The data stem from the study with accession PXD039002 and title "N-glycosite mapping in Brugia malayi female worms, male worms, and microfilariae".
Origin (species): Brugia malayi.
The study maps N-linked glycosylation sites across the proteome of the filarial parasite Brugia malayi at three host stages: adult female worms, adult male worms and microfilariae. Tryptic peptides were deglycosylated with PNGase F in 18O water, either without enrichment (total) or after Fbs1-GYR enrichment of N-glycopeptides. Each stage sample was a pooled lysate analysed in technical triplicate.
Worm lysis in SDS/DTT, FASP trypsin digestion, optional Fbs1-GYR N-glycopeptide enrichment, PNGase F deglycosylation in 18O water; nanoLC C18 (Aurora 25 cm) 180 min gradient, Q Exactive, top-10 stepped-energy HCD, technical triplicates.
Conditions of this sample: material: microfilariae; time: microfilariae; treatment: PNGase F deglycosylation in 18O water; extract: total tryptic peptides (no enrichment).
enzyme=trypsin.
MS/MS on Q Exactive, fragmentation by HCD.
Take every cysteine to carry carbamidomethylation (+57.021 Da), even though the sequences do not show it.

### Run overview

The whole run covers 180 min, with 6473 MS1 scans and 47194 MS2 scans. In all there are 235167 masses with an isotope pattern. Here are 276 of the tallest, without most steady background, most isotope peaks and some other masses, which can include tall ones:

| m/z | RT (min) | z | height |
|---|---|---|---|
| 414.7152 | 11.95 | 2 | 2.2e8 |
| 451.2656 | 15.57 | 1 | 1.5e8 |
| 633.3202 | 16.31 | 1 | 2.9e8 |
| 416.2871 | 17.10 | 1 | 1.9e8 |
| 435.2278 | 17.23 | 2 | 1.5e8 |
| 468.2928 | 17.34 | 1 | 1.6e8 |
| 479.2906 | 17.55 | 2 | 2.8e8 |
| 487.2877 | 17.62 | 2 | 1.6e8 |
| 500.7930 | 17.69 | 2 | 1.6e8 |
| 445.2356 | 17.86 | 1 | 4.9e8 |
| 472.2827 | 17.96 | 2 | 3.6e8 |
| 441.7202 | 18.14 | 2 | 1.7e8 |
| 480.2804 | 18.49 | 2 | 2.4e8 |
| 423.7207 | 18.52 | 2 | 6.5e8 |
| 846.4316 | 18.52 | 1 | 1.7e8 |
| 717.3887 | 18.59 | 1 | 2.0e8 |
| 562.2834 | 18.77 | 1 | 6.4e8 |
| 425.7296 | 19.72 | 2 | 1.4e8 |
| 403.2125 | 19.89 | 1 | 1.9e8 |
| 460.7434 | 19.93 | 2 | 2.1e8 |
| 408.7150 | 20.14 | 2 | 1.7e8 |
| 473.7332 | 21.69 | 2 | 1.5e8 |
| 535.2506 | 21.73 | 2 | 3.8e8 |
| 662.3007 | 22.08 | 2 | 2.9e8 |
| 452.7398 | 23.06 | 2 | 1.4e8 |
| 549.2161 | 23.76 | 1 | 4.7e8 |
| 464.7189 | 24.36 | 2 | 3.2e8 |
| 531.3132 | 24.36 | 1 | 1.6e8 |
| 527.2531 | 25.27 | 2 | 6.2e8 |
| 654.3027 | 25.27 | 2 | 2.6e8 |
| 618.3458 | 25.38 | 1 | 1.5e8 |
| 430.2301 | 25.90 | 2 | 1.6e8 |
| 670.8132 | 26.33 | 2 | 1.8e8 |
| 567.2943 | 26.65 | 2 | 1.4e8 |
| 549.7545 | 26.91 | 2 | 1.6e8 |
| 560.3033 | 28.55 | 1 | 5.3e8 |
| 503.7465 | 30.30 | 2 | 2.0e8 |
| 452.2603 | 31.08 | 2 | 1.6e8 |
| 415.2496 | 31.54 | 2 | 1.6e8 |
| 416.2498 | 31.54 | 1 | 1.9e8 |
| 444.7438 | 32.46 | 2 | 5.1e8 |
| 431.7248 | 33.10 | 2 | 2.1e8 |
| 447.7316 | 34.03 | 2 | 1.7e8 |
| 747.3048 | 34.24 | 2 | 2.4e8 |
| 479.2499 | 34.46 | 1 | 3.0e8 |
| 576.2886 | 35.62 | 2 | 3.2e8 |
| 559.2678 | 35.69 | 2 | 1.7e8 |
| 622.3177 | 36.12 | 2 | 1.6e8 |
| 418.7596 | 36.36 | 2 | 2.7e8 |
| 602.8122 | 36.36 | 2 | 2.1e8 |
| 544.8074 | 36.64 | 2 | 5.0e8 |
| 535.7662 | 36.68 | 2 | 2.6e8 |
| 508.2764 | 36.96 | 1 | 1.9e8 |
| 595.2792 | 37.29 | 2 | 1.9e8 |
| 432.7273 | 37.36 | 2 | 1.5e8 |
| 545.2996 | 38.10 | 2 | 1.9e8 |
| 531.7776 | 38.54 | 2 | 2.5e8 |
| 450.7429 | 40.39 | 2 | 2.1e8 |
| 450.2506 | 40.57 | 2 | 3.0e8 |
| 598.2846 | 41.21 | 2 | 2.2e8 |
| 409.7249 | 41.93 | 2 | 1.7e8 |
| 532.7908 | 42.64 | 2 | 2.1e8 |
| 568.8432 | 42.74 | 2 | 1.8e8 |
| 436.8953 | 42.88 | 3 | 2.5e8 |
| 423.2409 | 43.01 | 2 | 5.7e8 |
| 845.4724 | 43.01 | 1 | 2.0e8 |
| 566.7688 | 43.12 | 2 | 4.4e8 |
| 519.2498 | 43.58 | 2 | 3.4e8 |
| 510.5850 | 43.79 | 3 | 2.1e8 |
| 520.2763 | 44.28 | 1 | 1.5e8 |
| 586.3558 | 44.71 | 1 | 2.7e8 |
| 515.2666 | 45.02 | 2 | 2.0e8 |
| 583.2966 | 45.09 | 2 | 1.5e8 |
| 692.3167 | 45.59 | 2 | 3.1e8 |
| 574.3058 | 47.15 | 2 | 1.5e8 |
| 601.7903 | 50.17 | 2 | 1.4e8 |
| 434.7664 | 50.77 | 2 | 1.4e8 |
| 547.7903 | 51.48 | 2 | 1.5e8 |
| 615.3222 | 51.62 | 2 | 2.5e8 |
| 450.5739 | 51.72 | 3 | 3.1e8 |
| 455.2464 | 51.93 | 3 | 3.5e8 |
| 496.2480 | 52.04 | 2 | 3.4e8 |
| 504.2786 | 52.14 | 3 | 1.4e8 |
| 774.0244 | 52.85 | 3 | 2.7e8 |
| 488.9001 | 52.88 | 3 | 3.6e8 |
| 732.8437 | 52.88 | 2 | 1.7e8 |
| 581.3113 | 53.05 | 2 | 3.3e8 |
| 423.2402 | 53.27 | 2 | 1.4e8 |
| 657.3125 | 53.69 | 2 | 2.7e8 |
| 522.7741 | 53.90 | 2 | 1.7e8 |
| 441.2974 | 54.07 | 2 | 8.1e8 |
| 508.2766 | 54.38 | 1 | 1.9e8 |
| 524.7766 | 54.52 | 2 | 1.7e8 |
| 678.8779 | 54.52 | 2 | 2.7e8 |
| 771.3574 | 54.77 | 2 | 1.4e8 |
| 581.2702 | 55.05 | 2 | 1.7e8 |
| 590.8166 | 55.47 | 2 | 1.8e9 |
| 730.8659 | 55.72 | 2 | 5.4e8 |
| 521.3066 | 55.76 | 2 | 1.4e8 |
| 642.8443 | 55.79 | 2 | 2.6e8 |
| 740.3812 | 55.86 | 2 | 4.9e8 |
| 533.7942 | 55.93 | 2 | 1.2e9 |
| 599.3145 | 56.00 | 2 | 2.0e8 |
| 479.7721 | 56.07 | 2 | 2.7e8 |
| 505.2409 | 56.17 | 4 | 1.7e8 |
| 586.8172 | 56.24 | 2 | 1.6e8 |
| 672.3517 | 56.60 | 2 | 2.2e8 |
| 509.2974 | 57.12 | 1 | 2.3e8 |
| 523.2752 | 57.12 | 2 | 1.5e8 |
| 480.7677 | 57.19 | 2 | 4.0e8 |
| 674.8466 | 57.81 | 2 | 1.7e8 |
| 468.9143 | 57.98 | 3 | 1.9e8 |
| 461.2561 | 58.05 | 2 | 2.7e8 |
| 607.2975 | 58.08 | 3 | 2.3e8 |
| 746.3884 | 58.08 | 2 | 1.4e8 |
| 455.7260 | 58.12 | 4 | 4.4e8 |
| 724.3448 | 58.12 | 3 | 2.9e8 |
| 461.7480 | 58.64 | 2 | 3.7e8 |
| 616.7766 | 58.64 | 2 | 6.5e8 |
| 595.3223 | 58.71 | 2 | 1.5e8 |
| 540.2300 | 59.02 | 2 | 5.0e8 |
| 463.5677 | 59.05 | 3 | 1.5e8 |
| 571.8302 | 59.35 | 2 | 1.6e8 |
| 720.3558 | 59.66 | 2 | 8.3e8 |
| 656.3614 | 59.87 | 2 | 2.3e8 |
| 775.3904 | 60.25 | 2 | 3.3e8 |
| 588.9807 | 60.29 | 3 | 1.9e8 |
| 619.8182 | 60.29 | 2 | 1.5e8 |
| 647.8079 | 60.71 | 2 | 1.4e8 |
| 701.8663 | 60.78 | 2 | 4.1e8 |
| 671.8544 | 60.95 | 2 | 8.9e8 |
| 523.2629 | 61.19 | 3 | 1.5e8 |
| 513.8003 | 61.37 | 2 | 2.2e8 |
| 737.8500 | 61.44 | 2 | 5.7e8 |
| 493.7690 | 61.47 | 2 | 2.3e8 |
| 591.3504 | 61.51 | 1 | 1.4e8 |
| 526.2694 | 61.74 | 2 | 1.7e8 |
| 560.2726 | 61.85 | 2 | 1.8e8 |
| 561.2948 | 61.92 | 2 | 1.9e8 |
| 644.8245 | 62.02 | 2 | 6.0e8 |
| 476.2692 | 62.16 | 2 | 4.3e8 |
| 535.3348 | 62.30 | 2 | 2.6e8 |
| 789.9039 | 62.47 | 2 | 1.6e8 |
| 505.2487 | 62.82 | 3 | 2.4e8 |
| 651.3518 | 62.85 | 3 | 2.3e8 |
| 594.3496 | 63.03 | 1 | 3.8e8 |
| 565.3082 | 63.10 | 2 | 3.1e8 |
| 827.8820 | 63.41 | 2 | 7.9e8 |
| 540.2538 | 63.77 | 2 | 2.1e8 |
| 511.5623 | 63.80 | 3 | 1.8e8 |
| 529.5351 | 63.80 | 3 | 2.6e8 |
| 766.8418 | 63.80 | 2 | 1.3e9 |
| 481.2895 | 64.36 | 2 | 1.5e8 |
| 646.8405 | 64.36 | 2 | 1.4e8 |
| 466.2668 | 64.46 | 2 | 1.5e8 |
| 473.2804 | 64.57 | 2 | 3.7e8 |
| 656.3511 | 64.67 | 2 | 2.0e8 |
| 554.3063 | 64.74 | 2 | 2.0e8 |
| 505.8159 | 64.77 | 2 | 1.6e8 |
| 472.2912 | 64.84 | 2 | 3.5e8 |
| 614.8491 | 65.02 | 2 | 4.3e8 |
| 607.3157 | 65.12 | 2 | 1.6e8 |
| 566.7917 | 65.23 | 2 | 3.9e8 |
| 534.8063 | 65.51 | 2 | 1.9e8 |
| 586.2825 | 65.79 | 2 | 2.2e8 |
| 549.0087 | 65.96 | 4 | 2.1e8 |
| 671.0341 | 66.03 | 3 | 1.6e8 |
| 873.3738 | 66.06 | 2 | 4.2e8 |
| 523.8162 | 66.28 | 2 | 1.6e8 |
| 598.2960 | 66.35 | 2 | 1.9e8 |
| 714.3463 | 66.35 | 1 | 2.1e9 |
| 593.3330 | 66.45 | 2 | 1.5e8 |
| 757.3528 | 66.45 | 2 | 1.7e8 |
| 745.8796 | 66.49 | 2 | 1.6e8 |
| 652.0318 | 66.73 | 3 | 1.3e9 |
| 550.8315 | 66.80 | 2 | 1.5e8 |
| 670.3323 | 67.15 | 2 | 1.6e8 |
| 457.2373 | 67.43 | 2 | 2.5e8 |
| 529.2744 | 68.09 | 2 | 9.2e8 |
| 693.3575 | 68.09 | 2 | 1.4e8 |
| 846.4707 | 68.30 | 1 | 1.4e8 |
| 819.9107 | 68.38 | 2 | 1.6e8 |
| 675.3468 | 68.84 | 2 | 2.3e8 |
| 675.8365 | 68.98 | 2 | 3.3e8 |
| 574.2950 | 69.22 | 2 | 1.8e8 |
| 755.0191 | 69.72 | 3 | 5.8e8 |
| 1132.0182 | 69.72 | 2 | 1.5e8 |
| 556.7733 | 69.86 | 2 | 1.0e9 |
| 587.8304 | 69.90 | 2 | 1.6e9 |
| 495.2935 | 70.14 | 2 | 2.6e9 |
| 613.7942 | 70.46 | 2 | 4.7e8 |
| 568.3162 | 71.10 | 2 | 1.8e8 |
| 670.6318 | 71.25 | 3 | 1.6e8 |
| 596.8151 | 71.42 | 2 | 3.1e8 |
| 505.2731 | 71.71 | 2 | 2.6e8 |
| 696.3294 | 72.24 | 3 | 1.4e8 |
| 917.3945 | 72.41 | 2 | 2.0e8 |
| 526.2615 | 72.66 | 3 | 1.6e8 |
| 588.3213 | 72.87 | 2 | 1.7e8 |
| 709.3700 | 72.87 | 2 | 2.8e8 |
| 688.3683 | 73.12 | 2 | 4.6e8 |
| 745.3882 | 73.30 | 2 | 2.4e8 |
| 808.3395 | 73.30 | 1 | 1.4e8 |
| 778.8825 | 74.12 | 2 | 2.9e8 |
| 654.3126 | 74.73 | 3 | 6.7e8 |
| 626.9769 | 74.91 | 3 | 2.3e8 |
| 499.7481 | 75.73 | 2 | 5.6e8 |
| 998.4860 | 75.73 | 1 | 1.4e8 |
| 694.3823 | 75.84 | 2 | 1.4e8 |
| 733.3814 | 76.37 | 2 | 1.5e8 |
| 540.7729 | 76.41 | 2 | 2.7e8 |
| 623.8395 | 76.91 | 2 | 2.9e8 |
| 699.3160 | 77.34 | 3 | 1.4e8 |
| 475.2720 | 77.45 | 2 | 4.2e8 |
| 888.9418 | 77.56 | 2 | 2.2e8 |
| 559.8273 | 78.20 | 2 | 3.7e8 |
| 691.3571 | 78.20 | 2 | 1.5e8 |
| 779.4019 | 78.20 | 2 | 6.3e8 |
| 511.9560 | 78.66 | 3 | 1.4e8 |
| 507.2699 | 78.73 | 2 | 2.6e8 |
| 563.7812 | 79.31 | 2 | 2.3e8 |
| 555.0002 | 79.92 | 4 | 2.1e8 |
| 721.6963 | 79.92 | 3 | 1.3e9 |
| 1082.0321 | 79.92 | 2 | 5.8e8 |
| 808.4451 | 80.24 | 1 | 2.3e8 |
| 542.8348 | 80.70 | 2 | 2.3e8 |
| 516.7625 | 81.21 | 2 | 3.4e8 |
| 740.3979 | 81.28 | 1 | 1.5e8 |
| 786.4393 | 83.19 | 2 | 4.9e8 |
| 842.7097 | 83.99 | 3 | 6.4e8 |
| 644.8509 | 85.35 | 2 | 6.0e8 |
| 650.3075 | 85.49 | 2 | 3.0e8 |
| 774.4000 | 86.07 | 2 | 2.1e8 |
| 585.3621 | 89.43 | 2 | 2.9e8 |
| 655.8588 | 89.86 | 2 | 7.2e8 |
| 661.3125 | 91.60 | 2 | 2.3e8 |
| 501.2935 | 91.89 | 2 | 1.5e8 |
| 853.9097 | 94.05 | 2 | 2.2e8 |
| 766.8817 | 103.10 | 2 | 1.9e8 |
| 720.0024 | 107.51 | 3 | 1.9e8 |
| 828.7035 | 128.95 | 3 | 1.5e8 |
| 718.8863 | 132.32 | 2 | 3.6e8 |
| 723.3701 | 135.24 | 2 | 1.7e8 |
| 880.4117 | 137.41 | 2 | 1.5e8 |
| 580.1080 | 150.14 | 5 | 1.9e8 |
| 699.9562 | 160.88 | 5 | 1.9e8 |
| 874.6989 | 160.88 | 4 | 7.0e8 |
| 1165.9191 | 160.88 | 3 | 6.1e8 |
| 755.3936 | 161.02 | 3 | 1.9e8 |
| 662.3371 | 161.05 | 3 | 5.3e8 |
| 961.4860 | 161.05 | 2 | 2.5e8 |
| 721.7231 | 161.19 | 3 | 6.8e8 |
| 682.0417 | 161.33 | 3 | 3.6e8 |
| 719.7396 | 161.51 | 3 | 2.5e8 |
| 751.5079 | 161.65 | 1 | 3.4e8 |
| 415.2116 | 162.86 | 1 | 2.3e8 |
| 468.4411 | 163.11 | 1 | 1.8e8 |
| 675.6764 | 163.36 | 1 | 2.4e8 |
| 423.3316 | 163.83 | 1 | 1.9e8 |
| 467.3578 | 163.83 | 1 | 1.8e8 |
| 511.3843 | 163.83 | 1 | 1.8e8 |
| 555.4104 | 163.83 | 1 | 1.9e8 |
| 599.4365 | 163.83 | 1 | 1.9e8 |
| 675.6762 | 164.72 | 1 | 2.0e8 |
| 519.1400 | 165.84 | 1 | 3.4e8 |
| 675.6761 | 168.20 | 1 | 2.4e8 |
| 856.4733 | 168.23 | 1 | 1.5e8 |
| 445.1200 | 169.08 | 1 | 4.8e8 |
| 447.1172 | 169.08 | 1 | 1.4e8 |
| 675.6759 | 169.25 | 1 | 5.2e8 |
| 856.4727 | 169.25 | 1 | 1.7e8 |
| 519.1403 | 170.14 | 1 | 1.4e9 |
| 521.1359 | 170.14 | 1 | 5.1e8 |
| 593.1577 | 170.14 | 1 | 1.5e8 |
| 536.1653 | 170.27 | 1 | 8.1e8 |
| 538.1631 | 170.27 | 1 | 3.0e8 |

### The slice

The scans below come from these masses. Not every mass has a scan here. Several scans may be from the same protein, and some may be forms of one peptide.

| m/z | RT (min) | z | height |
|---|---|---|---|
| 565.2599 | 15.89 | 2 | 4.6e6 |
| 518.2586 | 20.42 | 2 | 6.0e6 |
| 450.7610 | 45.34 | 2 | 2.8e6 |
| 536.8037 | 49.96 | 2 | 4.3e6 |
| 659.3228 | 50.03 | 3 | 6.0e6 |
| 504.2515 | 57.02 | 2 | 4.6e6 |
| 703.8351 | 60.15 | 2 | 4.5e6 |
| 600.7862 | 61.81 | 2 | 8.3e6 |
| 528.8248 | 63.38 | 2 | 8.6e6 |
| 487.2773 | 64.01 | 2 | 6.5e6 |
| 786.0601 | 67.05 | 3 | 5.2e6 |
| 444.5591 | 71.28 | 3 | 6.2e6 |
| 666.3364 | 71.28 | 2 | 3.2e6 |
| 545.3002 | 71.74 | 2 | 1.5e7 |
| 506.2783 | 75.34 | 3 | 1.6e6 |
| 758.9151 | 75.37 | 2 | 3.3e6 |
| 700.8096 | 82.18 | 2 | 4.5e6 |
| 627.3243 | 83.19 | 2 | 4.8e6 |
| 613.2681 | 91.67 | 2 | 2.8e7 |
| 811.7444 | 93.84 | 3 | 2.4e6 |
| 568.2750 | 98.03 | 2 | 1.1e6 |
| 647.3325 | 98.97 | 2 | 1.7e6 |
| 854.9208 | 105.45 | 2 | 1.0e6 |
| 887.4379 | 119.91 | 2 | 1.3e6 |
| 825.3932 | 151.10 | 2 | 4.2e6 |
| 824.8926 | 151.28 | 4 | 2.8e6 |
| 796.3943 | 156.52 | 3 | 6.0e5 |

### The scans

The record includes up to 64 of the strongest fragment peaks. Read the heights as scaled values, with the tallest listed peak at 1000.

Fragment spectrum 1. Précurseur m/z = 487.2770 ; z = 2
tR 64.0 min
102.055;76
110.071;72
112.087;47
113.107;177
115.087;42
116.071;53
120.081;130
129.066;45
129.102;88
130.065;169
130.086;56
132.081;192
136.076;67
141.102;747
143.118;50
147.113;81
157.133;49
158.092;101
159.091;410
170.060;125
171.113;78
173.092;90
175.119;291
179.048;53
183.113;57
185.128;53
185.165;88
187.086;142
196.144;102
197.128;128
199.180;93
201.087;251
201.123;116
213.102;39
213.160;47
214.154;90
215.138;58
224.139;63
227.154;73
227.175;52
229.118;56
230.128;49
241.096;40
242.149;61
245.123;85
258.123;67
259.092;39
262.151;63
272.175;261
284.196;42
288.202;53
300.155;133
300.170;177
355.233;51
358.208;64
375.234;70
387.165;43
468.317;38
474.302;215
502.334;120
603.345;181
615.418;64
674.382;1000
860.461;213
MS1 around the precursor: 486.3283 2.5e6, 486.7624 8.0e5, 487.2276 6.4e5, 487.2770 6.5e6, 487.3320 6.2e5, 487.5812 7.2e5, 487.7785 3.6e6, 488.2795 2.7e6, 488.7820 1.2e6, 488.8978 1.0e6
Putative peptide: IWAEVLSR (99%)
Annotated peaks: y1 (175.12); y2 (262.15); y3 (375.23); y4 (474.30); y5 (603.35); y6 (674.38); y7 (860.46); b2 (300.17); y1-NH3 (158.09); y2-NH3 (245.12); y3-NH3 (358.21); a2 (272.18); int(AEV) (300.16); int(WAE) (387.17); imm(E) (102.06); imm(R-NH3) (112.09); imm(W) (159.09)

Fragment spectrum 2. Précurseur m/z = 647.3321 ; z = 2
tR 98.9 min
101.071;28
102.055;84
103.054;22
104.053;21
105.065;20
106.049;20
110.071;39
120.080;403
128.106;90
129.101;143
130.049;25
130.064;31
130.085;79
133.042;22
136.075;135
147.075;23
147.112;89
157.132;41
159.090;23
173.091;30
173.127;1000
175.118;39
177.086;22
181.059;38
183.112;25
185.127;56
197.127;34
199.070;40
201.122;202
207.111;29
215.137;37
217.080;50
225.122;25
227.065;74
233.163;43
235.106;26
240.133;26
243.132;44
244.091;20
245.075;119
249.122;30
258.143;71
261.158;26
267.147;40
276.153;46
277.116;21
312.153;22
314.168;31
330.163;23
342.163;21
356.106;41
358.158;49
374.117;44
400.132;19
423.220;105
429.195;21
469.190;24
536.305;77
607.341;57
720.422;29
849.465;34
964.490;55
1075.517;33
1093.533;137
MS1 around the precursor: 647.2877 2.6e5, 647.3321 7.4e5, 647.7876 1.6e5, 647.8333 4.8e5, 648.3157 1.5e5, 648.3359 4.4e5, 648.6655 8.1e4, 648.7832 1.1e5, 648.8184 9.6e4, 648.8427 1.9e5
Putative peptide: SIEDELALFEK (99%)
Annotated peaks: y1 (147.11); y2 (276.15); y3 (423.22); y4 (536.31); y5 (607.34); y6 (720.42); y7 (849.47); y8 (964.49); y9 (1093.53); b2 (201.12); b3 (330.16); y1-H2O (129.10); y1-NH3 (130.09); y2-H2O (258.14); y9-H2O (1075.52); b2-H2O (183.11); b3-H2O (312.15); a2 (173.13); int(LA-CO) (157.13); int(LA) (185.13); int(IE-CO) (215.14); int(ED-CO) (217.08); int(IE-H2O) (225.12); int(ED-H2O) (227.07); int(LF-CO) (233.16); int(IE) (243.13); int(ED) (245.08); int(FE-CO) (249.12); int(LF) (261.16); int(FE) (277.12); int(ELA) (314.17); int(EDE-H2O) (356.11); int(IED) (358.16); int(EDE) (374.12); int(DELA) (429.20); imm(E) (102.06); imm(F) (120.08)

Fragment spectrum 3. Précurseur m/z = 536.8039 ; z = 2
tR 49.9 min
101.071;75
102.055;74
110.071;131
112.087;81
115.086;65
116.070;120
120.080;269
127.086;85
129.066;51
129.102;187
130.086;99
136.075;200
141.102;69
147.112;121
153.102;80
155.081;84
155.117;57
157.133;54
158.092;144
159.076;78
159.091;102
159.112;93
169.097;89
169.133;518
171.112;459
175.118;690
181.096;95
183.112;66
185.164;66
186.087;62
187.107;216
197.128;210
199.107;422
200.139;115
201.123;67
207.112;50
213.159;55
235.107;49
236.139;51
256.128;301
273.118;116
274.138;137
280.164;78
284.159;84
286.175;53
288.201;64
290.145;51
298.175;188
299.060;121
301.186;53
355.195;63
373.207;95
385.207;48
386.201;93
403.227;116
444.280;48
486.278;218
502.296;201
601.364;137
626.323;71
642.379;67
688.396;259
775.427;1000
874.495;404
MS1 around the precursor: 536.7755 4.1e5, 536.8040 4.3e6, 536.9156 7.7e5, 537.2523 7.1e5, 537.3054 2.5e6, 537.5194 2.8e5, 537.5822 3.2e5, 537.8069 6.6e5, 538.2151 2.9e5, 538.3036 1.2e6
Putative peptide: TPVSSVVLDR (99%)
Annotated peaks: y1 (175.12); y2 (290.15); y3 (403.23); y4 (502.30); y5 (601.36); y5^2 (301.19); y6 (688.40); y7 (775.43); y8 (874.50); y9^2 (486.28); b2 (199.11); b3 (298.18); b4 (385.21); y1-NH3 (158.09); y2-NH3 (273.12); y3-NH3 (386.20); b2-H2O (181.10); b3-H2O (280.16); a2 (171.11); int(VS-CO) (159.11); int(VS-H2O) (169.10); int(PV-CO) (169.13); int(VL-CO) (185.16); int(VS) (187.11); int(PV) (197.13); int(VL) (213.16); int(VSS-H2O) (256.13); int(VSS) (274.14); int(PVS) (284.16); int(SVV) (286.18); int(VSSV) (373.21); imm(R-NH3) (112.09)

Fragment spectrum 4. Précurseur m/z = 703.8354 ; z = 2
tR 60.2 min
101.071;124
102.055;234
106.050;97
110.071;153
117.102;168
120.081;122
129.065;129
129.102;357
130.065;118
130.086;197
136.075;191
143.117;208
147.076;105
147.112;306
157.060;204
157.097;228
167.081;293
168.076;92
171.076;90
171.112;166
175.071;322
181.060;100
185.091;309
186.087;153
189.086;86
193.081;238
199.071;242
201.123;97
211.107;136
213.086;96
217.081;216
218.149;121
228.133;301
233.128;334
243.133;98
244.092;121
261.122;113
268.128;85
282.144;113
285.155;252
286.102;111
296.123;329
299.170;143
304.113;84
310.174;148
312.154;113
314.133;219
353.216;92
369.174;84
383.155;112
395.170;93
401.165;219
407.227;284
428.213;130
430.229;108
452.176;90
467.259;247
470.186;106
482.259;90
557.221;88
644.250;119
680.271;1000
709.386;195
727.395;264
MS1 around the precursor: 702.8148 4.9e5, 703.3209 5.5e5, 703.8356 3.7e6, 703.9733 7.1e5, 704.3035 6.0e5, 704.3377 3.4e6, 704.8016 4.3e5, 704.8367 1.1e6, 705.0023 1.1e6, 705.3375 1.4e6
Putative peptide: VQGLESIPSESSSS (90%)
Annotated peaks: y1 (106.05); y2 (193.08); y7 (680.27); b2 (228.13); b3 (285.16); b7 (727.40); y2-H2O (175.07); b2-NH3 (211.11); b3-NH3 (268.13); b7-H2O (709.39); int(SES-H2O) (286.10); int(PSE-H2O) (296.12); int(QGL) (299.17); int(SES) (304.11); int(PSE) (314.13); int(PSES) (401.17); int(QGLE) (428.21); imm(Q) (101.07); imm(E) (102.06)

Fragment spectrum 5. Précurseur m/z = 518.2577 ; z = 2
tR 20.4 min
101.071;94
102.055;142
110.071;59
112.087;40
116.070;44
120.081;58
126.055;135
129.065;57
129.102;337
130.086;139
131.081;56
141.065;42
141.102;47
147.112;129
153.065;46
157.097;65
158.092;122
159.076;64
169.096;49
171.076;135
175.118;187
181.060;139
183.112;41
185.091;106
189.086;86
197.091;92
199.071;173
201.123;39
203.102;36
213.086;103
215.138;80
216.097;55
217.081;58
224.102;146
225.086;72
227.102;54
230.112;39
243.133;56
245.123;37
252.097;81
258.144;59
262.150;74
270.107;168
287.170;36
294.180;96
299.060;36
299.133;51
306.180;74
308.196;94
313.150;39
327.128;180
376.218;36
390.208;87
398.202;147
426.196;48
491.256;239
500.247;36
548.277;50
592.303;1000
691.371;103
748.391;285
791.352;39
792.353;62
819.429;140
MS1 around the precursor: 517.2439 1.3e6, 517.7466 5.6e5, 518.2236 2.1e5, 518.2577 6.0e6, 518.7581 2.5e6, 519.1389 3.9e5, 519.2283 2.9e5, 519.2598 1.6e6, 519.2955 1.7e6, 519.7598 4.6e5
Putative peptide: ESAGVTTQSR (99%)
Annotated peaks: y1 (175.12); y2 (262.15); y3 (390.21); y4 (491.26); y5 (592.30); y6 (691.37); y7 (748.39); y8 (819.43); b2 (217.08); y1-NH3 (158.09); y2-NH3 (245.12); b2-H2O (199.07); b3-H2O (270.11); b4-H2O (327.13); b5-H2O (426.20); a1 (102.06); a2 (189.09); int(AG) (129.07); int(GV-CO) (129.10); int(SA-CO) (131.08); int(SA-H2O) (141.07); int(GV) (157.10); int(SA) (159.08); int(VT-H2O) (183.11); int(TT-H2O) (185.09); int(VT) (201.12); int(TT) (203.10); int(QS) (216.10); int(TQ) (230.11); int(GVT) (258.14); imm(Q) (101.07); imm(R-NH3) (112.09)

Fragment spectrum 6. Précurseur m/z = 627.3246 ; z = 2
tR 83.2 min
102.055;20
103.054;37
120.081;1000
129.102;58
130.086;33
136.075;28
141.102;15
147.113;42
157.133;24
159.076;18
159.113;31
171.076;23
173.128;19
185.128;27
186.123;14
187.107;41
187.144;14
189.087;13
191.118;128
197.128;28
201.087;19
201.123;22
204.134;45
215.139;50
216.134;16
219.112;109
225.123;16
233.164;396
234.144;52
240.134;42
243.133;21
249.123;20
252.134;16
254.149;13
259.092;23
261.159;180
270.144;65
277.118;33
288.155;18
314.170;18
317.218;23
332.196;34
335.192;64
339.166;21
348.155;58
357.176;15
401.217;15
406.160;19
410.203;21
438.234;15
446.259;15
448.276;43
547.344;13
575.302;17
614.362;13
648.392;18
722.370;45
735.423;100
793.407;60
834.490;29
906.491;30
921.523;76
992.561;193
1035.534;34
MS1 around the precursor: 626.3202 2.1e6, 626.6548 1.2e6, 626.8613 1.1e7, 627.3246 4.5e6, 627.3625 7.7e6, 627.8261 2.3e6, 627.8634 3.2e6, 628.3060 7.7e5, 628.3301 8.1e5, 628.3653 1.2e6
Putative peptide: FAELAFEEIGK (99%)
Annotated peaks: y1 (147.11); y2 (204.13); y3 (317.22); y4 (446.26); y5 (575.30); y5^2 (288.16); y6 (722.37); y7 (793.41); y8 (906.49); y9 (1035.53); b2 (219.11); b3 (348.16); y1-H2O (129.10); y1-NH3 (130.09); y2-H2O (186.12); y2-NH3 (187.11); a2 (191.12); int(LA-CO) (157.13); int(LA) (185.13); int(AE) (201.09); int(EL-CO) (215.14); int(EL-H2O) (225.12); int(EL) (243.13); int(FE-CO) (249.12); int(EE) (259.09); int(FE) (277.12); int(AEL) (314.17); int(FEE) (406.16); imm(E) (102.06); imm(F) (120.08)
Probably mixed in: FLASVSTVLTSK (2+, m/z 626.86): y2 (234.14); b2 (261.16); b3 (332.20); y3 (335.19); y4 (448.28); y5 (547.34); y6 (648.39); y7 (735.42); y8 (834.49); y9 (921.52); y10 (992.56)

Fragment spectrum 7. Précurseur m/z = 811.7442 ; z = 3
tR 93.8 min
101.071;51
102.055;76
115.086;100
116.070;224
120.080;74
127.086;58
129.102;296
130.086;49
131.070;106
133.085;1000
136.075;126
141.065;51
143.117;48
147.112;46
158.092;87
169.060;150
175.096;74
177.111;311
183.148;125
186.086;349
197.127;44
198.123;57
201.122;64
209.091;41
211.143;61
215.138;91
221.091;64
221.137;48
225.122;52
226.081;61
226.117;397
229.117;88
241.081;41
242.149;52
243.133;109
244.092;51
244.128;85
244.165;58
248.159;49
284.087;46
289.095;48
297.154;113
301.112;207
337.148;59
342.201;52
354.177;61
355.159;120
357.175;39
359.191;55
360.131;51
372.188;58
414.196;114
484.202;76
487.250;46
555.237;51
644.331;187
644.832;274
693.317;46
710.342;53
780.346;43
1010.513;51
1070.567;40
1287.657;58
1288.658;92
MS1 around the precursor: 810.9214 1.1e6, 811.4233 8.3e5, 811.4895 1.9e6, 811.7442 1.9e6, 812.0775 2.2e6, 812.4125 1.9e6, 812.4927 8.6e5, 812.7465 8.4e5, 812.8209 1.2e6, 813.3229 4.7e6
Putative peptide: NADLPQAPQEEAVELEVIQDKP (90%)
Annotated peaks: y1 (116.07); y2 (244.17); y3 (359.19); y4 (487.25); y4^2 (244.13); y9 (1070.57); y18^2 (1010.51); b2 (186.09); b3 (301.11); b4 (414.20); b7 (710.34); b2-NH3 (169.06); b3-NH3 (284.09); b7-NH3 (693.32); a2 (158.09); int(PQA) (297.15); int(PQE-H2O) (337.15); int(VEL) (342.20); int(PQE) (355.16); int(IQD) (357.18); int(QDK) (372.19); int(PQEE) (484.20); int(PQEEA) (555.24); imm(Q) (101.07); imm(E) (102.06)

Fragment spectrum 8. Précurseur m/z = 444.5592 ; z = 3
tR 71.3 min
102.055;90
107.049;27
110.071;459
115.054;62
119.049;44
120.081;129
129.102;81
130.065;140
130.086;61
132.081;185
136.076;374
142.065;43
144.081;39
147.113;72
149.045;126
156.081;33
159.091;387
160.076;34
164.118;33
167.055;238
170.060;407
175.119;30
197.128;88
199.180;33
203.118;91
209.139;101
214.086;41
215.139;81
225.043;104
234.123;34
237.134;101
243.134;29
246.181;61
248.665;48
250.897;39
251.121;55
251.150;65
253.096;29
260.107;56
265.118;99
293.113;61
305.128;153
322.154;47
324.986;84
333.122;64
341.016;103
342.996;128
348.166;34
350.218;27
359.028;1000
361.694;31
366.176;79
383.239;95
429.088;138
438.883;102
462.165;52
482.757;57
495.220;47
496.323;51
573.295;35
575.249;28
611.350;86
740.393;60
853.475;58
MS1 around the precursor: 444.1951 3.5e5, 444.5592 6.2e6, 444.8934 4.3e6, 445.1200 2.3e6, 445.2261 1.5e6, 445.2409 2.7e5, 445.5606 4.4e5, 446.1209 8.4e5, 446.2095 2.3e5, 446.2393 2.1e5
Putative peptide: WYELEDLHVK (99%)
Annotated peaks: y1 (147.11); y2 (246.18); y3 (383.24); y4 (496.32); y4^2 (248.67); y5 (611.35); y6 (740.39); y7 (853.48); y9^2 (573.30); y1-H2O (129.10); y1-NH3 (130.09); y6-H2O^2 (361.69); y8-H2O^2 (482.76); a2 (322.15); prec-NH3^3 (438.88); int(LHV) (350.22); int(DLH) (366.18); int(EDLH) (495.22); imm(E) (102.06); imm(H) (110.07); imm(Y) (136.08); imm(W) (159.09)

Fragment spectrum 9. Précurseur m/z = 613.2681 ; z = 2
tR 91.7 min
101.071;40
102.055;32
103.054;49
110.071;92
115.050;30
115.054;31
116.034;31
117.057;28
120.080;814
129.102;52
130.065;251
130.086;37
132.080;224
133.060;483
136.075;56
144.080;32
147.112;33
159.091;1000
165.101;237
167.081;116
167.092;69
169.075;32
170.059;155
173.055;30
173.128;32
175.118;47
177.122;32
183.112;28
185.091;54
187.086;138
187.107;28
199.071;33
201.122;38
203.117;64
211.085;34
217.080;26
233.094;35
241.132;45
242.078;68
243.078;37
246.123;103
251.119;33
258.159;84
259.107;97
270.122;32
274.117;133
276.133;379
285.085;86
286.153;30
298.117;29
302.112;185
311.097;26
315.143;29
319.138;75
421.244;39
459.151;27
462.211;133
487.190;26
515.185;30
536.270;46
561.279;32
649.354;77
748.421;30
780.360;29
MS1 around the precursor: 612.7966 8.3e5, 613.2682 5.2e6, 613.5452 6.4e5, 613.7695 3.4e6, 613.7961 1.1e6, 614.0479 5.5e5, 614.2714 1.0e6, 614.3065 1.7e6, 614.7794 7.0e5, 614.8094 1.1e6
Putative peptide: no confident match

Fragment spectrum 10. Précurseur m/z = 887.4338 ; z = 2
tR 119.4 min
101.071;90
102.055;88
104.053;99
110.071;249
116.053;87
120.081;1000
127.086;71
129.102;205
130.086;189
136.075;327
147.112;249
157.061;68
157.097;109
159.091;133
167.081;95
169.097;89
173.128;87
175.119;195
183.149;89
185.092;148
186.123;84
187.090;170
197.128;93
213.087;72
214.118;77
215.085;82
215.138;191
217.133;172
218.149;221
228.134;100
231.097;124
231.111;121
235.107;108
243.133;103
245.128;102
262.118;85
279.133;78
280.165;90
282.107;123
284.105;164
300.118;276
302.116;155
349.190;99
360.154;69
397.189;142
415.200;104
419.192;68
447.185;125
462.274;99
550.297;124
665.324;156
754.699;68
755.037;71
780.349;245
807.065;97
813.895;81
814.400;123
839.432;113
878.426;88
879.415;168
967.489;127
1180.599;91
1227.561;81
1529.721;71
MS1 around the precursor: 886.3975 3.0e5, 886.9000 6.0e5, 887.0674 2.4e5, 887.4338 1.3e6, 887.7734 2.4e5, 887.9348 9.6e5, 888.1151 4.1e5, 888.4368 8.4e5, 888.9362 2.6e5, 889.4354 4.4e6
Putative peptide: FPSDFNVQFTELMAK (99%)
Annotated peaks: y1 (147.11); y2 (218.15); y3 (349.19); y4 (462.27); y7 (839.43); y8 (967.49); y10 (1180.60); y13 (1529.72); y14^2 (813.90); b2 (245.13); b4 (447.19); y1-H2O (129.10); y1-NH3 (130.09); a2 (217.13); a4 (419.19); prec-H2O^2 (878.43); int(PSD-H2O) (282.11); int(PSD) (300.12); imm(Q) (101.07); imm(E) (102.06); imm(M) (104.05); imm(F) (120.08); y14^2 13C (814.40)

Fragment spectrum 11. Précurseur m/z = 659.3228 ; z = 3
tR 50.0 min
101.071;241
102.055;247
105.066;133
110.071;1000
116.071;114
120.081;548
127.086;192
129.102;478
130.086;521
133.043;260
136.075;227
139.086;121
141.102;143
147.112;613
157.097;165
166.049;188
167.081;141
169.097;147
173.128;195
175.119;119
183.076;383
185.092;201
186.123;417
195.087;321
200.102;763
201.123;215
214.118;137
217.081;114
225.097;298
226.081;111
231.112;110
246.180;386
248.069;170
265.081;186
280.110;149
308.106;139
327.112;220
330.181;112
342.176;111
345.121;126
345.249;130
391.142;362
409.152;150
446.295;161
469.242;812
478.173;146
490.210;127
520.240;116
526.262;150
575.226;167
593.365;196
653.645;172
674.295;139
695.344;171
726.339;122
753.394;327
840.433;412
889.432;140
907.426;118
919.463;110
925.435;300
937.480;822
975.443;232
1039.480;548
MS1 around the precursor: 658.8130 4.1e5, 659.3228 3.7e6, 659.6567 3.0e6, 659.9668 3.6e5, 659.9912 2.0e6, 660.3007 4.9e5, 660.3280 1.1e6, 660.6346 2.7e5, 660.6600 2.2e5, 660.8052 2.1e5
Putative peptide: AQLSHGTTENPSCFTVVK (99%)
Annotated peaks: y1 (147.11); y2 (246.18); y3 (345.25); y3^2 (173.13); y4 (446.30); y5 (593.37); y6 (753.39); y7 (840.43); y8 (937.48); y8^2 (469.24); y9^2 (526.26); b2 (200.10); b7 (695.34); b9 (925.44); b10 (1039.48); b10^2 (520.24); y1-H2O (129.10); y1-NH3 (130.09); y8-H2O (919.46); b2-NH3 (183.08); b9-H2O (907.43); prec-NH3^3 (653.65); int(PS-CO) (157.10); int(PS-H2O) (167.08); int(PS) (185.09); int(HG) (195.09); int(LS) (201.12); int(SH) (225.10); int(SC) (248.07); int(CF-CO) (280.11); int(CF) (308.11); int(PSC-H2O) (327.11); int(PSC) (345.12); int(CFT-H2O) (391.14); int(CFT) (409.15); imm(Q) (101.07); imm(E) (102.06); imm(H) (110.07); imm(F) (120.08); imm(C(cam)) (133.04)

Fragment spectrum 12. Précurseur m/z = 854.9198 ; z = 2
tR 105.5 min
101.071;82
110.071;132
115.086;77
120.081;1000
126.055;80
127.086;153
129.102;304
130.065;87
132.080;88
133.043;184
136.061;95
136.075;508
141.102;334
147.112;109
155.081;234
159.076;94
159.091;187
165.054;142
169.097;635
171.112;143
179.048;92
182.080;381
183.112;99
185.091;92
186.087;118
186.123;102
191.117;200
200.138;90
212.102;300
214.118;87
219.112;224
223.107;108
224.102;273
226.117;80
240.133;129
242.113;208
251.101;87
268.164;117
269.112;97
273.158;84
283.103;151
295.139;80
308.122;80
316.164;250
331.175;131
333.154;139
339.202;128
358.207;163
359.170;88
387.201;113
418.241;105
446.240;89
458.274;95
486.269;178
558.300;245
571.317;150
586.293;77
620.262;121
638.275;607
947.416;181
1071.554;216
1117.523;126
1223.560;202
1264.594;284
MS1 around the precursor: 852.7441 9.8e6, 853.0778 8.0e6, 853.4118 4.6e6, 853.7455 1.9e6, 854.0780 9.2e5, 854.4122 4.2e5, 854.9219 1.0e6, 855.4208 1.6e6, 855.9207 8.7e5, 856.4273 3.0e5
Putative peptide: unknown

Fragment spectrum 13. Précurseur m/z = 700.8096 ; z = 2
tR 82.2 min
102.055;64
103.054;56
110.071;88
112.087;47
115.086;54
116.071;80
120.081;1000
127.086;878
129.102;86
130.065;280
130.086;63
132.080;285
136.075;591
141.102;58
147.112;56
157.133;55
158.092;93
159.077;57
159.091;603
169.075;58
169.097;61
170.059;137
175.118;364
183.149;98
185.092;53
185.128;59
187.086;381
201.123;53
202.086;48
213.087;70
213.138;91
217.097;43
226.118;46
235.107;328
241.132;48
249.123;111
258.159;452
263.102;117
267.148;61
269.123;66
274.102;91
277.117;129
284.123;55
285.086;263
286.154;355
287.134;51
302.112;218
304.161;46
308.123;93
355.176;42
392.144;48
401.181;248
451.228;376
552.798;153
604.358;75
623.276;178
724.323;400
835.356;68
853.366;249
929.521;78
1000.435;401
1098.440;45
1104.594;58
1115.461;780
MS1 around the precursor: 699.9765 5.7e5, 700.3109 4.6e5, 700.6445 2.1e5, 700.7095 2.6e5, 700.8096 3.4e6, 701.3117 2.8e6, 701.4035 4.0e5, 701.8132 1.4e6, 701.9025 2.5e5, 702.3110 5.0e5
Putative peptide: VWDFETGDFER (98%)
Annotated peaks: y1 (175.12); y2 (304.16); y3 (451.23); y5 (623.28); y6 (724.32); y7 (853.37); y8 (1000.44); y9 (1115.46); b2 (286.15); b3 (401.18); b7 (835.36); y1-NH3 (158.09); y2-NH3 (287.13); y9-NH3 (1098.44); a2 (258.16); int(TG) (159.08); int(DF-CO) (235.11); int(FE-CO) (249.12); int(DF) (263.10); int(TGD) (274.10); int(FE) (277.12); int(WD) (302.11); int(DFE) (392.14); imm(E) (102.06); imm(R-NH3) (112.09); imm(F) (120.08); imm(W) (159.09)

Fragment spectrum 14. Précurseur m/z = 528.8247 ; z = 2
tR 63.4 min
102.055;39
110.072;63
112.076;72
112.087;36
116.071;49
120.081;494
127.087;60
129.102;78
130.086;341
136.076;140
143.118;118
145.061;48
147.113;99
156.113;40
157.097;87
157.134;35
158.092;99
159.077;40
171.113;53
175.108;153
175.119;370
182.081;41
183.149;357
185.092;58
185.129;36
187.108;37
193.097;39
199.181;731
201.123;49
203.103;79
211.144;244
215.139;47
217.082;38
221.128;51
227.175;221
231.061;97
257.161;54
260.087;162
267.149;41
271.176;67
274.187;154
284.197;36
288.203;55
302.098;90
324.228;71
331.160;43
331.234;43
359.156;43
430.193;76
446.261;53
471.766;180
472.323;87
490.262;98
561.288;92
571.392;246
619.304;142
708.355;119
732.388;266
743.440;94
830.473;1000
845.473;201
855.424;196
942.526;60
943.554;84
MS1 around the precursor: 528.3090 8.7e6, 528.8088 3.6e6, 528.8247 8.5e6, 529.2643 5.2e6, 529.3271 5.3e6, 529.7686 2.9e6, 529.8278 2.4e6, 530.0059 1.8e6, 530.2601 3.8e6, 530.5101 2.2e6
Putative peptide: IISGDVALIR (99%)
Annotated peaks: y1 (175.12); y2 (288.20); y4 (472.32); y5 (571.39); y7 (743.44); y8 (830.47); y9 (943.55); b2 (227.18); y1-NH3 (158.09); y2-NH3 (271.18); a2 (199.18); int(SGD) (260.09); int(VAL) (284.20); int(SGDV) (359.16); imm(R-NH3) (112.09)
Probably mixed in: LPLLESEVR (2+, m/z 528.31): b2 (211.14); y2 (274.19); b3 (324.23); y4 (490.26); y5 (619.30); y6 (732.39); y7 (845.47); y8 (942.53)

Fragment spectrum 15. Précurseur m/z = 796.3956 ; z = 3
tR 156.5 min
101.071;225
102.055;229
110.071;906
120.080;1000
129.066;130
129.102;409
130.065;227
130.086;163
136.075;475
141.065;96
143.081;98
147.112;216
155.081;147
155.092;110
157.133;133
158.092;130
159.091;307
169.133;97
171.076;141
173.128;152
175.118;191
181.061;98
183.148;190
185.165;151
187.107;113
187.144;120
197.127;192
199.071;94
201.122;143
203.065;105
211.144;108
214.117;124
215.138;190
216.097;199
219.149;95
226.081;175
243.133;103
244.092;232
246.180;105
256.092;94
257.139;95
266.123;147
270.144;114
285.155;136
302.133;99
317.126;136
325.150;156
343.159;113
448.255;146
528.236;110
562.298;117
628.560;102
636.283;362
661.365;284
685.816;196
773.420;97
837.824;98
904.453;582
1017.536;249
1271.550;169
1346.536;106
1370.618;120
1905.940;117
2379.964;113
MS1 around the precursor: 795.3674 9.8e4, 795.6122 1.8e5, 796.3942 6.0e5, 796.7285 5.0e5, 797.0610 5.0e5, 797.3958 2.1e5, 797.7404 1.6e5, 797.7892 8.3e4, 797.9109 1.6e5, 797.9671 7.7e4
Putative peptide: NTQEFHQLASDVINEVNAMVK (90%)
Annotated peaks: y1 (147.11); y2 (246.18); y4 (448.26); y5 (562.30); y6 (661.37); y8 (904.45); y9 (1017.54); b2 (216.10); b11 (1271.55); b11^2 (636.28); b12 (1370.62); b12^2 (685.82); y1-H2O (129.10); y1-NH3 (130.09); b2-NH3 (199.07); int(SD) (203.07); int(VN) (214.12); int(NE-H2O) (226.08); int(NE) (244.09); int(HQ) (266.12); int(VNA) (285.16); int(SDV) (302.13); int(NAM) (317.13); int(NEV-H2O) (325.15); int(NEV) (343.16); imm(Q) (101.07); imm(E) (102.06); imm(H) (110.07); imm(F) (120.08)

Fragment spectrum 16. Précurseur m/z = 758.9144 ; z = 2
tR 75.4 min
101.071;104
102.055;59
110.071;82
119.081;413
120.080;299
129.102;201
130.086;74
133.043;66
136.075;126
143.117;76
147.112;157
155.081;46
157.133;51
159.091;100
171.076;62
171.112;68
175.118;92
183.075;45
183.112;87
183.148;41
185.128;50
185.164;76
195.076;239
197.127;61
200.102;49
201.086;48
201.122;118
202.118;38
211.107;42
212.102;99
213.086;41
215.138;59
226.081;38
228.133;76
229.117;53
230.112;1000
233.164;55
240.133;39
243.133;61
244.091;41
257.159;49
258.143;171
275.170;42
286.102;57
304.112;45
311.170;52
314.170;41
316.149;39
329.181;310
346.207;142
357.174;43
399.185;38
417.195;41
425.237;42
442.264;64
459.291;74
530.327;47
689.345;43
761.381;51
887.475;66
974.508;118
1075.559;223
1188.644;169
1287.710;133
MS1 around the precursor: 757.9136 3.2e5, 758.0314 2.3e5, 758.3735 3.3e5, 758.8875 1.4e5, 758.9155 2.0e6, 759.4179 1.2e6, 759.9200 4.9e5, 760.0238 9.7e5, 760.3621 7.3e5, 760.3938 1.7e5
Putative peptide: TQVLTSDIEAIAQK (99%)
Annotated peaks: y1 (147.11); y2 (275.17); y3 (346.21); y4 (459.29); y5 (530.33); y8 (887.48); y9 (974.51); y10 (1075.56); y11 (1188.64); y12 (1287.71); b2 (230.11); b3 (329.18); b4 (442.26); y1-H2O (129.10); y1-NH3 (130.09); y2-H2O (257.16); y2-NH3 (258.14); b2-H2O (212.10); b2-NH3 (213.09); b3-H2O (311.17); b4-NH3 (425.24); a2 (202.12); int(AI-CO) (157.13); int(EA-H2O) (183.08); int(AI) (185.13); int(LT-H2O) (197.13); int(AQ) (200.10); int(EA) (201.09); int(DI-CO) (201.12); int(LT) (215.14); int(QV) (228.13); int(DI) (229.12); int(IE) (243.13); int(TSD-H2O) (286.10); int(TSD) (304.11); int(IEA) (314.17); int(SDI) (316.15); int(LTSD) (417.20); imm(Q) (101.07); imm(E) (102.06)

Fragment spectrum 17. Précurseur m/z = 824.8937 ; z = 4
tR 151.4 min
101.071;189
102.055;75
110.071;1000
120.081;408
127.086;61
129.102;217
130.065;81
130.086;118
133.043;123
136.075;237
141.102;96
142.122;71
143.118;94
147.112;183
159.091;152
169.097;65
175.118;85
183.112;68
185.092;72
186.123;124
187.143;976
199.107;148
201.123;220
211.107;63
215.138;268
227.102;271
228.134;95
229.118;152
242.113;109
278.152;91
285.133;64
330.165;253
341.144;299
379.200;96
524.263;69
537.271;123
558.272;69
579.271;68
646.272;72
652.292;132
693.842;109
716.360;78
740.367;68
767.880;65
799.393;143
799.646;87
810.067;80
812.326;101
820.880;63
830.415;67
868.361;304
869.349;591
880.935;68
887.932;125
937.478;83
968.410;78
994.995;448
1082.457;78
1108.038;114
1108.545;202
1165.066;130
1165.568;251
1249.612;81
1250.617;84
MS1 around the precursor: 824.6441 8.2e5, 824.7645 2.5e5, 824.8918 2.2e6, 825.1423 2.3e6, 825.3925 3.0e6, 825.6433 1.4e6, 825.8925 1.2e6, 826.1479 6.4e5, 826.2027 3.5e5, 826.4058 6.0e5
Putative peptide: TLDIDPAHCIIHFLNLDPENVGCN(+0.98)GTTMK (99%)
Annotated peaks: y1 (147.11); y2 (278.15); y3 (379.20); y5 (537.27); y6 (652.29); y7 (812.33); y8 (869.35); y9 (968.41); y10 (1082.46); b2 (215.14); b3 (330.17); b5 (558.27); b11 (1249.61); b12^2 (693.84); b15^2 (880.94); b16^2 (937.48); b17^2 (995.00); b19^2 (1108.04); b20^2 (1165.07); b21^3 (810.07); y1-H2O (129.10); y1-NH3 (130.09); y12-NH3^2 (646.27); a2 (187.14); int(PA-CO) (141.10); int(PA) (169.10); int(PE-CO) (199.11); int(LD-CO) (201.12); int(PE) (227.10); int(LN) (228.13); int(LD) (229.12); int(HF) (285.13); int(PEN) (341.14); int(HCII) (524.26); int(PAHCI) (579.27); imm(E) (102.06); imm(H) (110.07); imm(F) (120.08); imm(C(cam)) (133.04); b19^2 13C (1108.55); b20^2 13C (1165.57); b11 13C (1250.62)

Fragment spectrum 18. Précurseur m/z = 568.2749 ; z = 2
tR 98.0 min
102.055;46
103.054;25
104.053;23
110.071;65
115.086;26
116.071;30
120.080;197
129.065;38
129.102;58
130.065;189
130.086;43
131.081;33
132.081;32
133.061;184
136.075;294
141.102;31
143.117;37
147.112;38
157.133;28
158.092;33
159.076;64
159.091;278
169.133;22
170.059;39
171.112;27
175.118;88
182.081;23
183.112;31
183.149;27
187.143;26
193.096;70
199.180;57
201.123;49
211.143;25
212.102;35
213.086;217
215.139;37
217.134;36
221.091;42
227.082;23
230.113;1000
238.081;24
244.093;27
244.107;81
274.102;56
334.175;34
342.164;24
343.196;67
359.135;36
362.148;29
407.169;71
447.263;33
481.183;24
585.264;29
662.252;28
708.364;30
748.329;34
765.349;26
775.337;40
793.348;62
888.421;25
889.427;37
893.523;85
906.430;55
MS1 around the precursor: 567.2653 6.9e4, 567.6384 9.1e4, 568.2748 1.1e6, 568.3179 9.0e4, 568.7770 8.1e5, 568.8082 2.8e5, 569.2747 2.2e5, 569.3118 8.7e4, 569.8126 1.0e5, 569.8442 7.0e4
Putative peptide: TGDWGYLLPN (99%)
Annotated peaks: y1 (133.06); y2 (230.11); y3 (343.20); b2 (159.08); b3 (274.10); b7 (793.35); b8 (906.43); y2-H2O (212.10); y2-NH3 (213.09); b6-H2O (662.25); b7-H2O (775.34); b8-H2O (888.42); a2 (131.08); a7 (765.35); int(LP-CO) (183.15); int(GY-CO) (193.10); int(LP) (211.14); int(GY) (221.09); int(WG) (244.11); int(GYL) (334.18); int(GDW) (359.14); int(WGY) (407.17); imm(Y) (136.08); imm(W) (159.09)

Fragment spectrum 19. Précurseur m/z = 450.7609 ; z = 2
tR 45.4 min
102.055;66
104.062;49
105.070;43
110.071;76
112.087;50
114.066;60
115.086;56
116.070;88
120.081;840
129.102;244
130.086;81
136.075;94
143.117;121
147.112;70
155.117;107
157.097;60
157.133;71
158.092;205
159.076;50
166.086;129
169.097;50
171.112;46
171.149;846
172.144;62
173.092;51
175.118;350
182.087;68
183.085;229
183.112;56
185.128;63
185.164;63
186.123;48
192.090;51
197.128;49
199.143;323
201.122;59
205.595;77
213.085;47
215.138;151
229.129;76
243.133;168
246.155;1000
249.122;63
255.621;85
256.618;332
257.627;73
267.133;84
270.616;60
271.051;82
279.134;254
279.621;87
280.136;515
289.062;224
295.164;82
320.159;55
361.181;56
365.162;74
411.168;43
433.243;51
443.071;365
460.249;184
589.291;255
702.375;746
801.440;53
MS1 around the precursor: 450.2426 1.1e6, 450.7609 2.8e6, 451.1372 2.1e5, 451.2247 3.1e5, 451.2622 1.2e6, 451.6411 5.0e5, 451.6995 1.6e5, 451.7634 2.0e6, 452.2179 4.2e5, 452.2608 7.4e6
Putative peptide: VVLEVDAR (99%)
Annotated peaks: y1 (175.12); y2 (246.16); y3 (361.18); y4 (460.25); y5 (589.29); y6 (702.38); y7 (801.44); b2 (199.14); y1-NH3 (158.09); y2-NH3 (229.13); a2 (171.15); imm(E) (102.06); imm(R-NH3) (112.09)

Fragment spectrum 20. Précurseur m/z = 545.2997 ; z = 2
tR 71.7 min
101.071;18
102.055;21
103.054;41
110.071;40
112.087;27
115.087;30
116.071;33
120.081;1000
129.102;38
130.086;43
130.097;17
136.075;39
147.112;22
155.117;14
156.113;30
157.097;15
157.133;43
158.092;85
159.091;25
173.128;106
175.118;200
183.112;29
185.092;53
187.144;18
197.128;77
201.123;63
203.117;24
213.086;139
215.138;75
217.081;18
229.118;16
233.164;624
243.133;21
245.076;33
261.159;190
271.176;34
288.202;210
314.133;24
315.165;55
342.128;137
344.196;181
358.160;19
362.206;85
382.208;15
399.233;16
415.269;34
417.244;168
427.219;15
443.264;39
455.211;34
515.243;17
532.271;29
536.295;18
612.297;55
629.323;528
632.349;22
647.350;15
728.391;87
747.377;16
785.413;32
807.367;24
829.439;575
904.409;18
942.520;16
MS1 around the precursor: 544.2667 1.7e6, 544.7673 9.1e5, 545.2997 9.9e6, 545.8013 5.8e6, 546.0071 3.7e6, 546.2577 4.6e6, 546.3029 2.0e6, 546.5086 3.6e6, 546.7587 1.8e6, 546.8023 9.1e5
Putative peptide: FITVPDELR (99%)
Annotated peaks: y1 (175.12); y2 (288.20); y3 (417.24); y4 (532.27); y5 (629.32); y5^2 (315.17); y6 (728.39); y7 (829.44); y8 (942.52); b2 (261.16); b3 (362.21); y1-NH3 (158.09); y2-NH3 (271.18); y3-H2O (399.23); y4-NH3 (515.24); y5-NH3 (612.30); b3-H2O (344.20); b4-H2O (443.26); a2 (233.16); prec-H2O^2 (536.30); int(TV-CO) (173.13); int(TV-H2O) (183.11); int(PD-CO) (185.09); int(IT-CO) (187.14); int(VP) (197.13); int(TV) (201.12); int(PD) (213.09); int(IT) (215.14); int(DE-CO) (217.08); int(EL) (243.13); int(DE) (245.08); int(PDE) (342.13); int(DEL) (358.16); int(PDEL) (455.21); imm(E) (102.06); imm(R-NH3) (112.09); imm(F) (120.08)

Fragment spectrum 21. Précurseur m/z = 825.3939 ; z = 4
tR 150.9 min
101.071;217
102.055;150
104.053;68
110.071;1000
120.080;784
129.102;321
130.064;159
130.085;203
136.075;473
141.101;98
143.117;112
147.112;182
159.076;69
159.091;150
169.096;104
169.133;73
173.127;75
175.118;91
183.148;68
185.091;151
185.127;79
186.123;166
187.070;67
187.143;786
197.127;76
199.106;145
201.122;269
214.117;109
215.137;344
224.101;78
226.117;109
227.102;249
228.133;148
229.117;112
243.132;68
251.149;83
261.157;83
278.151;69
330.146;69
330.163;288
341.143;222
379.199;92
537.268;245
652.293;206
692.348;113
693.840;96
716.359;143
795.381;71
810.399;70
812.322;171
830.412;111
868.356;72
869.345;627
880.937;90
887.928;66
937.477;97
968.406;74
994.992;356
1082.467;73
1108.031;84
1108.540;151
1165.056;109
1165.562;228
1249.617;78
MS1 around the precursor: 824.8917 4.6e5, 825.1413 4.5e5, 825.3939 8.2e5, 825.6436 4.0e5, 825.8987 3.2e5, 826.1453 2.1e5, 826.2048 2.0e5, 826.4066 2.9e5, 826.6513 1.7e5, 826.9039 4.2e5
Putative peptide: TLDIDPAHCIIHFLNLDPENVGCN(+0.98)GTTMK at M+2 (90%)
Annotated peaks: y1 (147.11); y2 (278.15); y3 (379.20); y5 (537.27); y6 (652.29); y7 (812.32); y8 (869.35); y9 (968.41); b2 (215.14); b3 (330.16); b11 (1249.62); b12^2 (693.84); b15^2 (880.94); b16^2 (937.48); b17^2 (994.99); b19^2 (1108.03); b20^2 (1165.06); y1-H2O (129.10); y1-NH3 (130.09); b2-H2O (197.13); a2 (187.14); int(PA-CO) (141.10); int(GT) (159.08); int(PA) (169.10); int(NV-CO) (186.12); int(PE-CO) (199.11); int(LD-CO) (201.12); int(NV) (214.12); int(PE) (227.10); int(LN) (228.13); int(LD) (229.12); int(IH) (251.15); int(FL) (261.16); int(PEN) (341.14); int(PAHCII) (692.35); imm(E) (102.06); imm(M) (104.05); imm(H) (110.07); imm(F) (120.08); b19^2 13C (1108.54); b20^2 13C (1165.56)

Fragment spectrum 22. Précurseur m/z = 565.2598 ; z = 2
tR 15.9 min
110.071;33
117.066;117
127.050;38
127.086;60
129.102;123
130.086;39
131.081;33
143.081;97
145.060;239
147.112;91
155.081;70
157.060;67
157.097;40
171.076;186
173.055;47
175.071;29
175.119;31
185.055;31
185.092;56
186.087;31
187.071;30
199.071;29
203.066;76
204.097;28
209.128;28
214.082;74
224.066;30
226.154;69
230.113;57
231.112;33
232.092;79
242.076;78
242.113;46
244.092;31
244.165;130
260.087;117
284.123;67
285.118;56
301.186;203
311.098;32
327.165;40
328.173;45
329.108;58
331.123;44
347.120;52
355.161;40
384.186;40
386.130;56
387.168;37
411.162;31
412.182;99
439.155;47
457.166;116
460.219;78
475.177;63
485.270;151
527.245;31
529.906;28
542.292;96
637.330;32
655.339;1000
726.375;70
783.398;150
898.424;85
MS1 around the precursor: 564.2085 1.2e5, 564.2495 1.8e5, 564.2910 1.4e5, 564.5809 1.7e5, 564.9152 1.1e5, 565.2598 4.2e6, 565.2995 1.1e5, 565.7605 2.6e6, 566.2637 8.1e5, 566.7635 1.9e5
Putative peptide: SGSDGAP(+15.99)GP(+15.99)AGPK (75%); or none of these (25%)
Annotated peaks: y1 (147.11); y2 (244.17); y3 (301.19); y5 (485.27); y6 (542.29); y7 (655.34); y7^2 (328.17); y8 (726.38); y9 (783.40); y10 (898.42); b2 (145.06); b3 (232.09); b4 (347.12); b6 (475.18); y1-H2O (129.10); y1-NH3 (130.09); y2-H2O (226.15); b2-H2O (127.05); b3-H2O (214.08); b4-H2O (329.11); b5-H2O (386.13); b6-H2O (457.17); a2 (117.07); a3 (204.10); int(GP-CO) (127.09); int(P(+15.99)G-CO) (143.08); int(GP) (155.08); int(AP(+15.99)-CO) (157.10); int(P(+15.99)G) (171.08); int(DG) (173.06); int(SD-CO) (175.07); int(SD-H2O) (185.06); int(AP(+15.99)) (185.09); int(SD) (203.07); int(GSD-H2O) (242.08); int(GAP(+15.99)) (242.11); int(DGA) (244.09); int(GSD) (260.09); int(P(+15.99)GP(+15.99)) (284.12); int(SDGA) (331.12); int(AP(+15.99)GP(+15.99)) (355.16); int(P(+15.99)GP(+15.99)AG) (412.18)

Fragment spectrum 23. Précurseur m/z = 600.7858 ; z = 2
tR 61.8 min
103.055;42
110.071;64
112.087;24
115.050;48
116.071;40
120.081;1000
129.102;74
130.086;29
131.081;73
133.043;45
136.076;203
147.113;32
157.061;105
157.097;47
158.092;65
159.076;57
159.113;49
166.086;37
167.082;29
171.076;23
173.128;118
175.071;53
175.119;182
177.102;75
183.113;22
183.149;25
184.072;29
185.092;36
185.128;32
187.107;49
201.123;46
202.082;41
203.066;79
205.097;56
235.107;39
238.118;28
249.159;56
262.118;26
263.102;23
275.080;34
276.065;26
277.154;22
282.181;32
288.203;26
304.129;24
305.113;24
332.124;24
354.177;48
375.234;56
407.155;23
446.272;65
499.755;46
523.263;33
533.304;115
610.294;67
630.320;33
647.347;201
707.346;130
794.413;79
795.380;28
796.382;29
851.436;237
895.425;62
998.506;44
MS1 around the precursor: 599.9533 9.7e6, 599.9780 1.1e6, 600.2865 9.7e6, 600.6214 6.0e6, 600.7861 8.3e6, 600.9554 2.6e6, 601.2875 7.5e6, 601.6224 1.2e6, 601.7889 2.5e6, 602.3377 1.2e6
Putative peptide: SDFGFNSASIR (99%)
Annotated peaks: y1 (175.12); y2 (288.20); y3 (375.23); y4 (446.27); y5 (533.30); y6 (647.35); y7 (794.41); y8 (851.44); y9 (998.51); y9^2 (499.76); b2 (203.07); b4 (407.16); y1-NH3 (158.09); y6-NH3 (630.32); b3-H2O (332.12); a2 (175.07); int(SA-CO) (131.08); int(SA) (159.08); int(SI-CO) (173.13); int(FG-CO) (177.10); int(SI-H2O) (183.11); int(NS-H2O) (184.07); int(SI) (201.12); int(NS) (202.08); int(FG) (205.10); int(DF-CO) (235.11); int(FN) (262.12); int(DF) (263.10); imm(R-NH3) (112.09); imm(F) (120.08)

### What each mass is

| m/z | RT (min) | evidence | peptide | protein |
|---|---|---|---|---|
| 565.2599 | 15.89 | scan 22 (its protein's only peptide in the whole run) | SGSDGAP(+15.99)GP(+15.99)AGPK (uncertain) | Bm3555 (A0A0H5SHN0), if the peptide is right (rests on one peptide) |
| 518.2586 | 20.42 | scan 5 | ESAGVTTQSR | Fatty acid synthase (A0A4E9F532) |
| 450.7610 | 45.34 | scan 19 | VVLEVDAR | bma-rab-35 |
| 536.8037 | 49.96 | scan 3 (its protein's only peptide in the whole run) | TPVSSVVLDR | Bma-cee-1 (rests on one peptide) |
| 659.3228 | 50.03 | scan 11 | AQLSHGTTENPSCFTVVK | Bma-mif-2 |
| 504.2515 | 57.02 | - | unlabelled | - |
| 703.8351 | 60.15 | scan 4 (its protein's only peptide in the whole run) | VQGLESIPSESSSS | Bm3728, isoform c (A0A0J9XQD3) (rests on one peptide) |
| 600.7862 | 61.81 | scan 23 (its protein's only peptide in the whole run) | SDFGFNSASIR | Bma-xbx-6 (rests on one peptide) |
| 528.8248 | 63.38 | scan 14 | IISGDVALIR | Fatty acid synthase (A0A4E9F532) |
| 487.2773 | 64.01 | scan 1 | IWAEVLSR | Fatty acid synthase (A0A4E9F532) |
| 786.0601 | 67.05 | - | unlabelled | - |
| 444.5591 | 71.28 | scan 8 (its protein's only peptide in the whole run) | WYELEDLHVK | Bma-usp-39 (rests on one peptide) |
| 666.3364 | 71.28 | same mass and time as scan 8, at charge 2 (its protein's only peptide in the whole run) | WYELEDLHVK | Bma-usp-39 (rests on one peptide) |
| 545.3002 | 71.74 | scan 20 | FITVPDELR | Fatty acid synthase (A0A4E9F532) |
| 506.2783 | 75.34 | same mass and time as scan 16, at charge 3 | TQVLTSDIEAIAQK | bma-rbm-42 |
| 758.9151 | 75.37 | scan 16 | TQVLTSDIEAIAQK | bma-rbm-42 |
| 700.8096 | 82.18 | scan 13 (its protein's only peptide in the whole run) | VWDFETGDFER | Bma-lis-1 (rests on one peptide) |
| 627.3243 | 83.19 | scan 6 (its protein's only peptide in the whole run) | FAELAFEEIGK | GDP-mannose 4,6-dehydratase (A0A0K0J7Z8) (rests on one peptide) |
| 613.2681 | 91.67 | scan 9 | unlabelled | - |
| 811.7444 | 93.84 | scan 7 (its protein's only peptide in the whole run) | NADLPQAPQEEAVELEVIQDKP | Bm9546 (A0A7I4KSH1) (rests on one peptide) |
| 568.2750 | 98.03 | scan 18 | TGDWGYLLPN | Fatty acid synthase (A0A4E9F532) |
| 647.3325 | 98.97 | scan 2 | SIEDELALFEK | bma-rbm-42 |
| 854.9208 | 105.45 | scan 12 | unlabelled | - |
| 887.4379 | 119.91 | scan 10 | FPSDFNVQFTELMAK | Bma-mif-2 |
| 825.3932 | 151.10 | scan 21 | TLDIDPAHCIIHFLNLDPENVGCN(+0.98)GTTMK at M+2 | Bma-mif-2 |
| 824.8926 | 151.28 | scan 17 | TLDIDPAHCIIHFLNLDPENVGCN(+0.98)GTTMK | Bma-mif-2 |
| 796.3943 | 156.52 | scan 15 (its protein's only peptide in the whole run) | NTQEFHQLASDVINEVNAMVK | DOMON domain containing protein (A0A4E9FF15) (rests on one peptide) |

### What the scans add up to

- Scans 1, 5, 14, 18 and 20: 5 peptides of Fatty acid synthase (Bm2014, A0A4E9F532). These scans cover residues 375-383, 393-402, 533-540, 673-682 and 707-716 of its 1238 residues.
- Scans 2 and 16: 2 peptides of RNA-binding protein 42 (bma-rbm-42, A0A1P6CAB8). These scans cover residues 8-18 and 185-198 of its 344 residues.
- Scans 10, 11, 17 and 21: 3 peptides of BMA-MIF-2, isoform d (Bma-mif-2, A0A1U7F0U1). These scans cover residues 42-56, 73-90 and 114-142 of its 147 residues.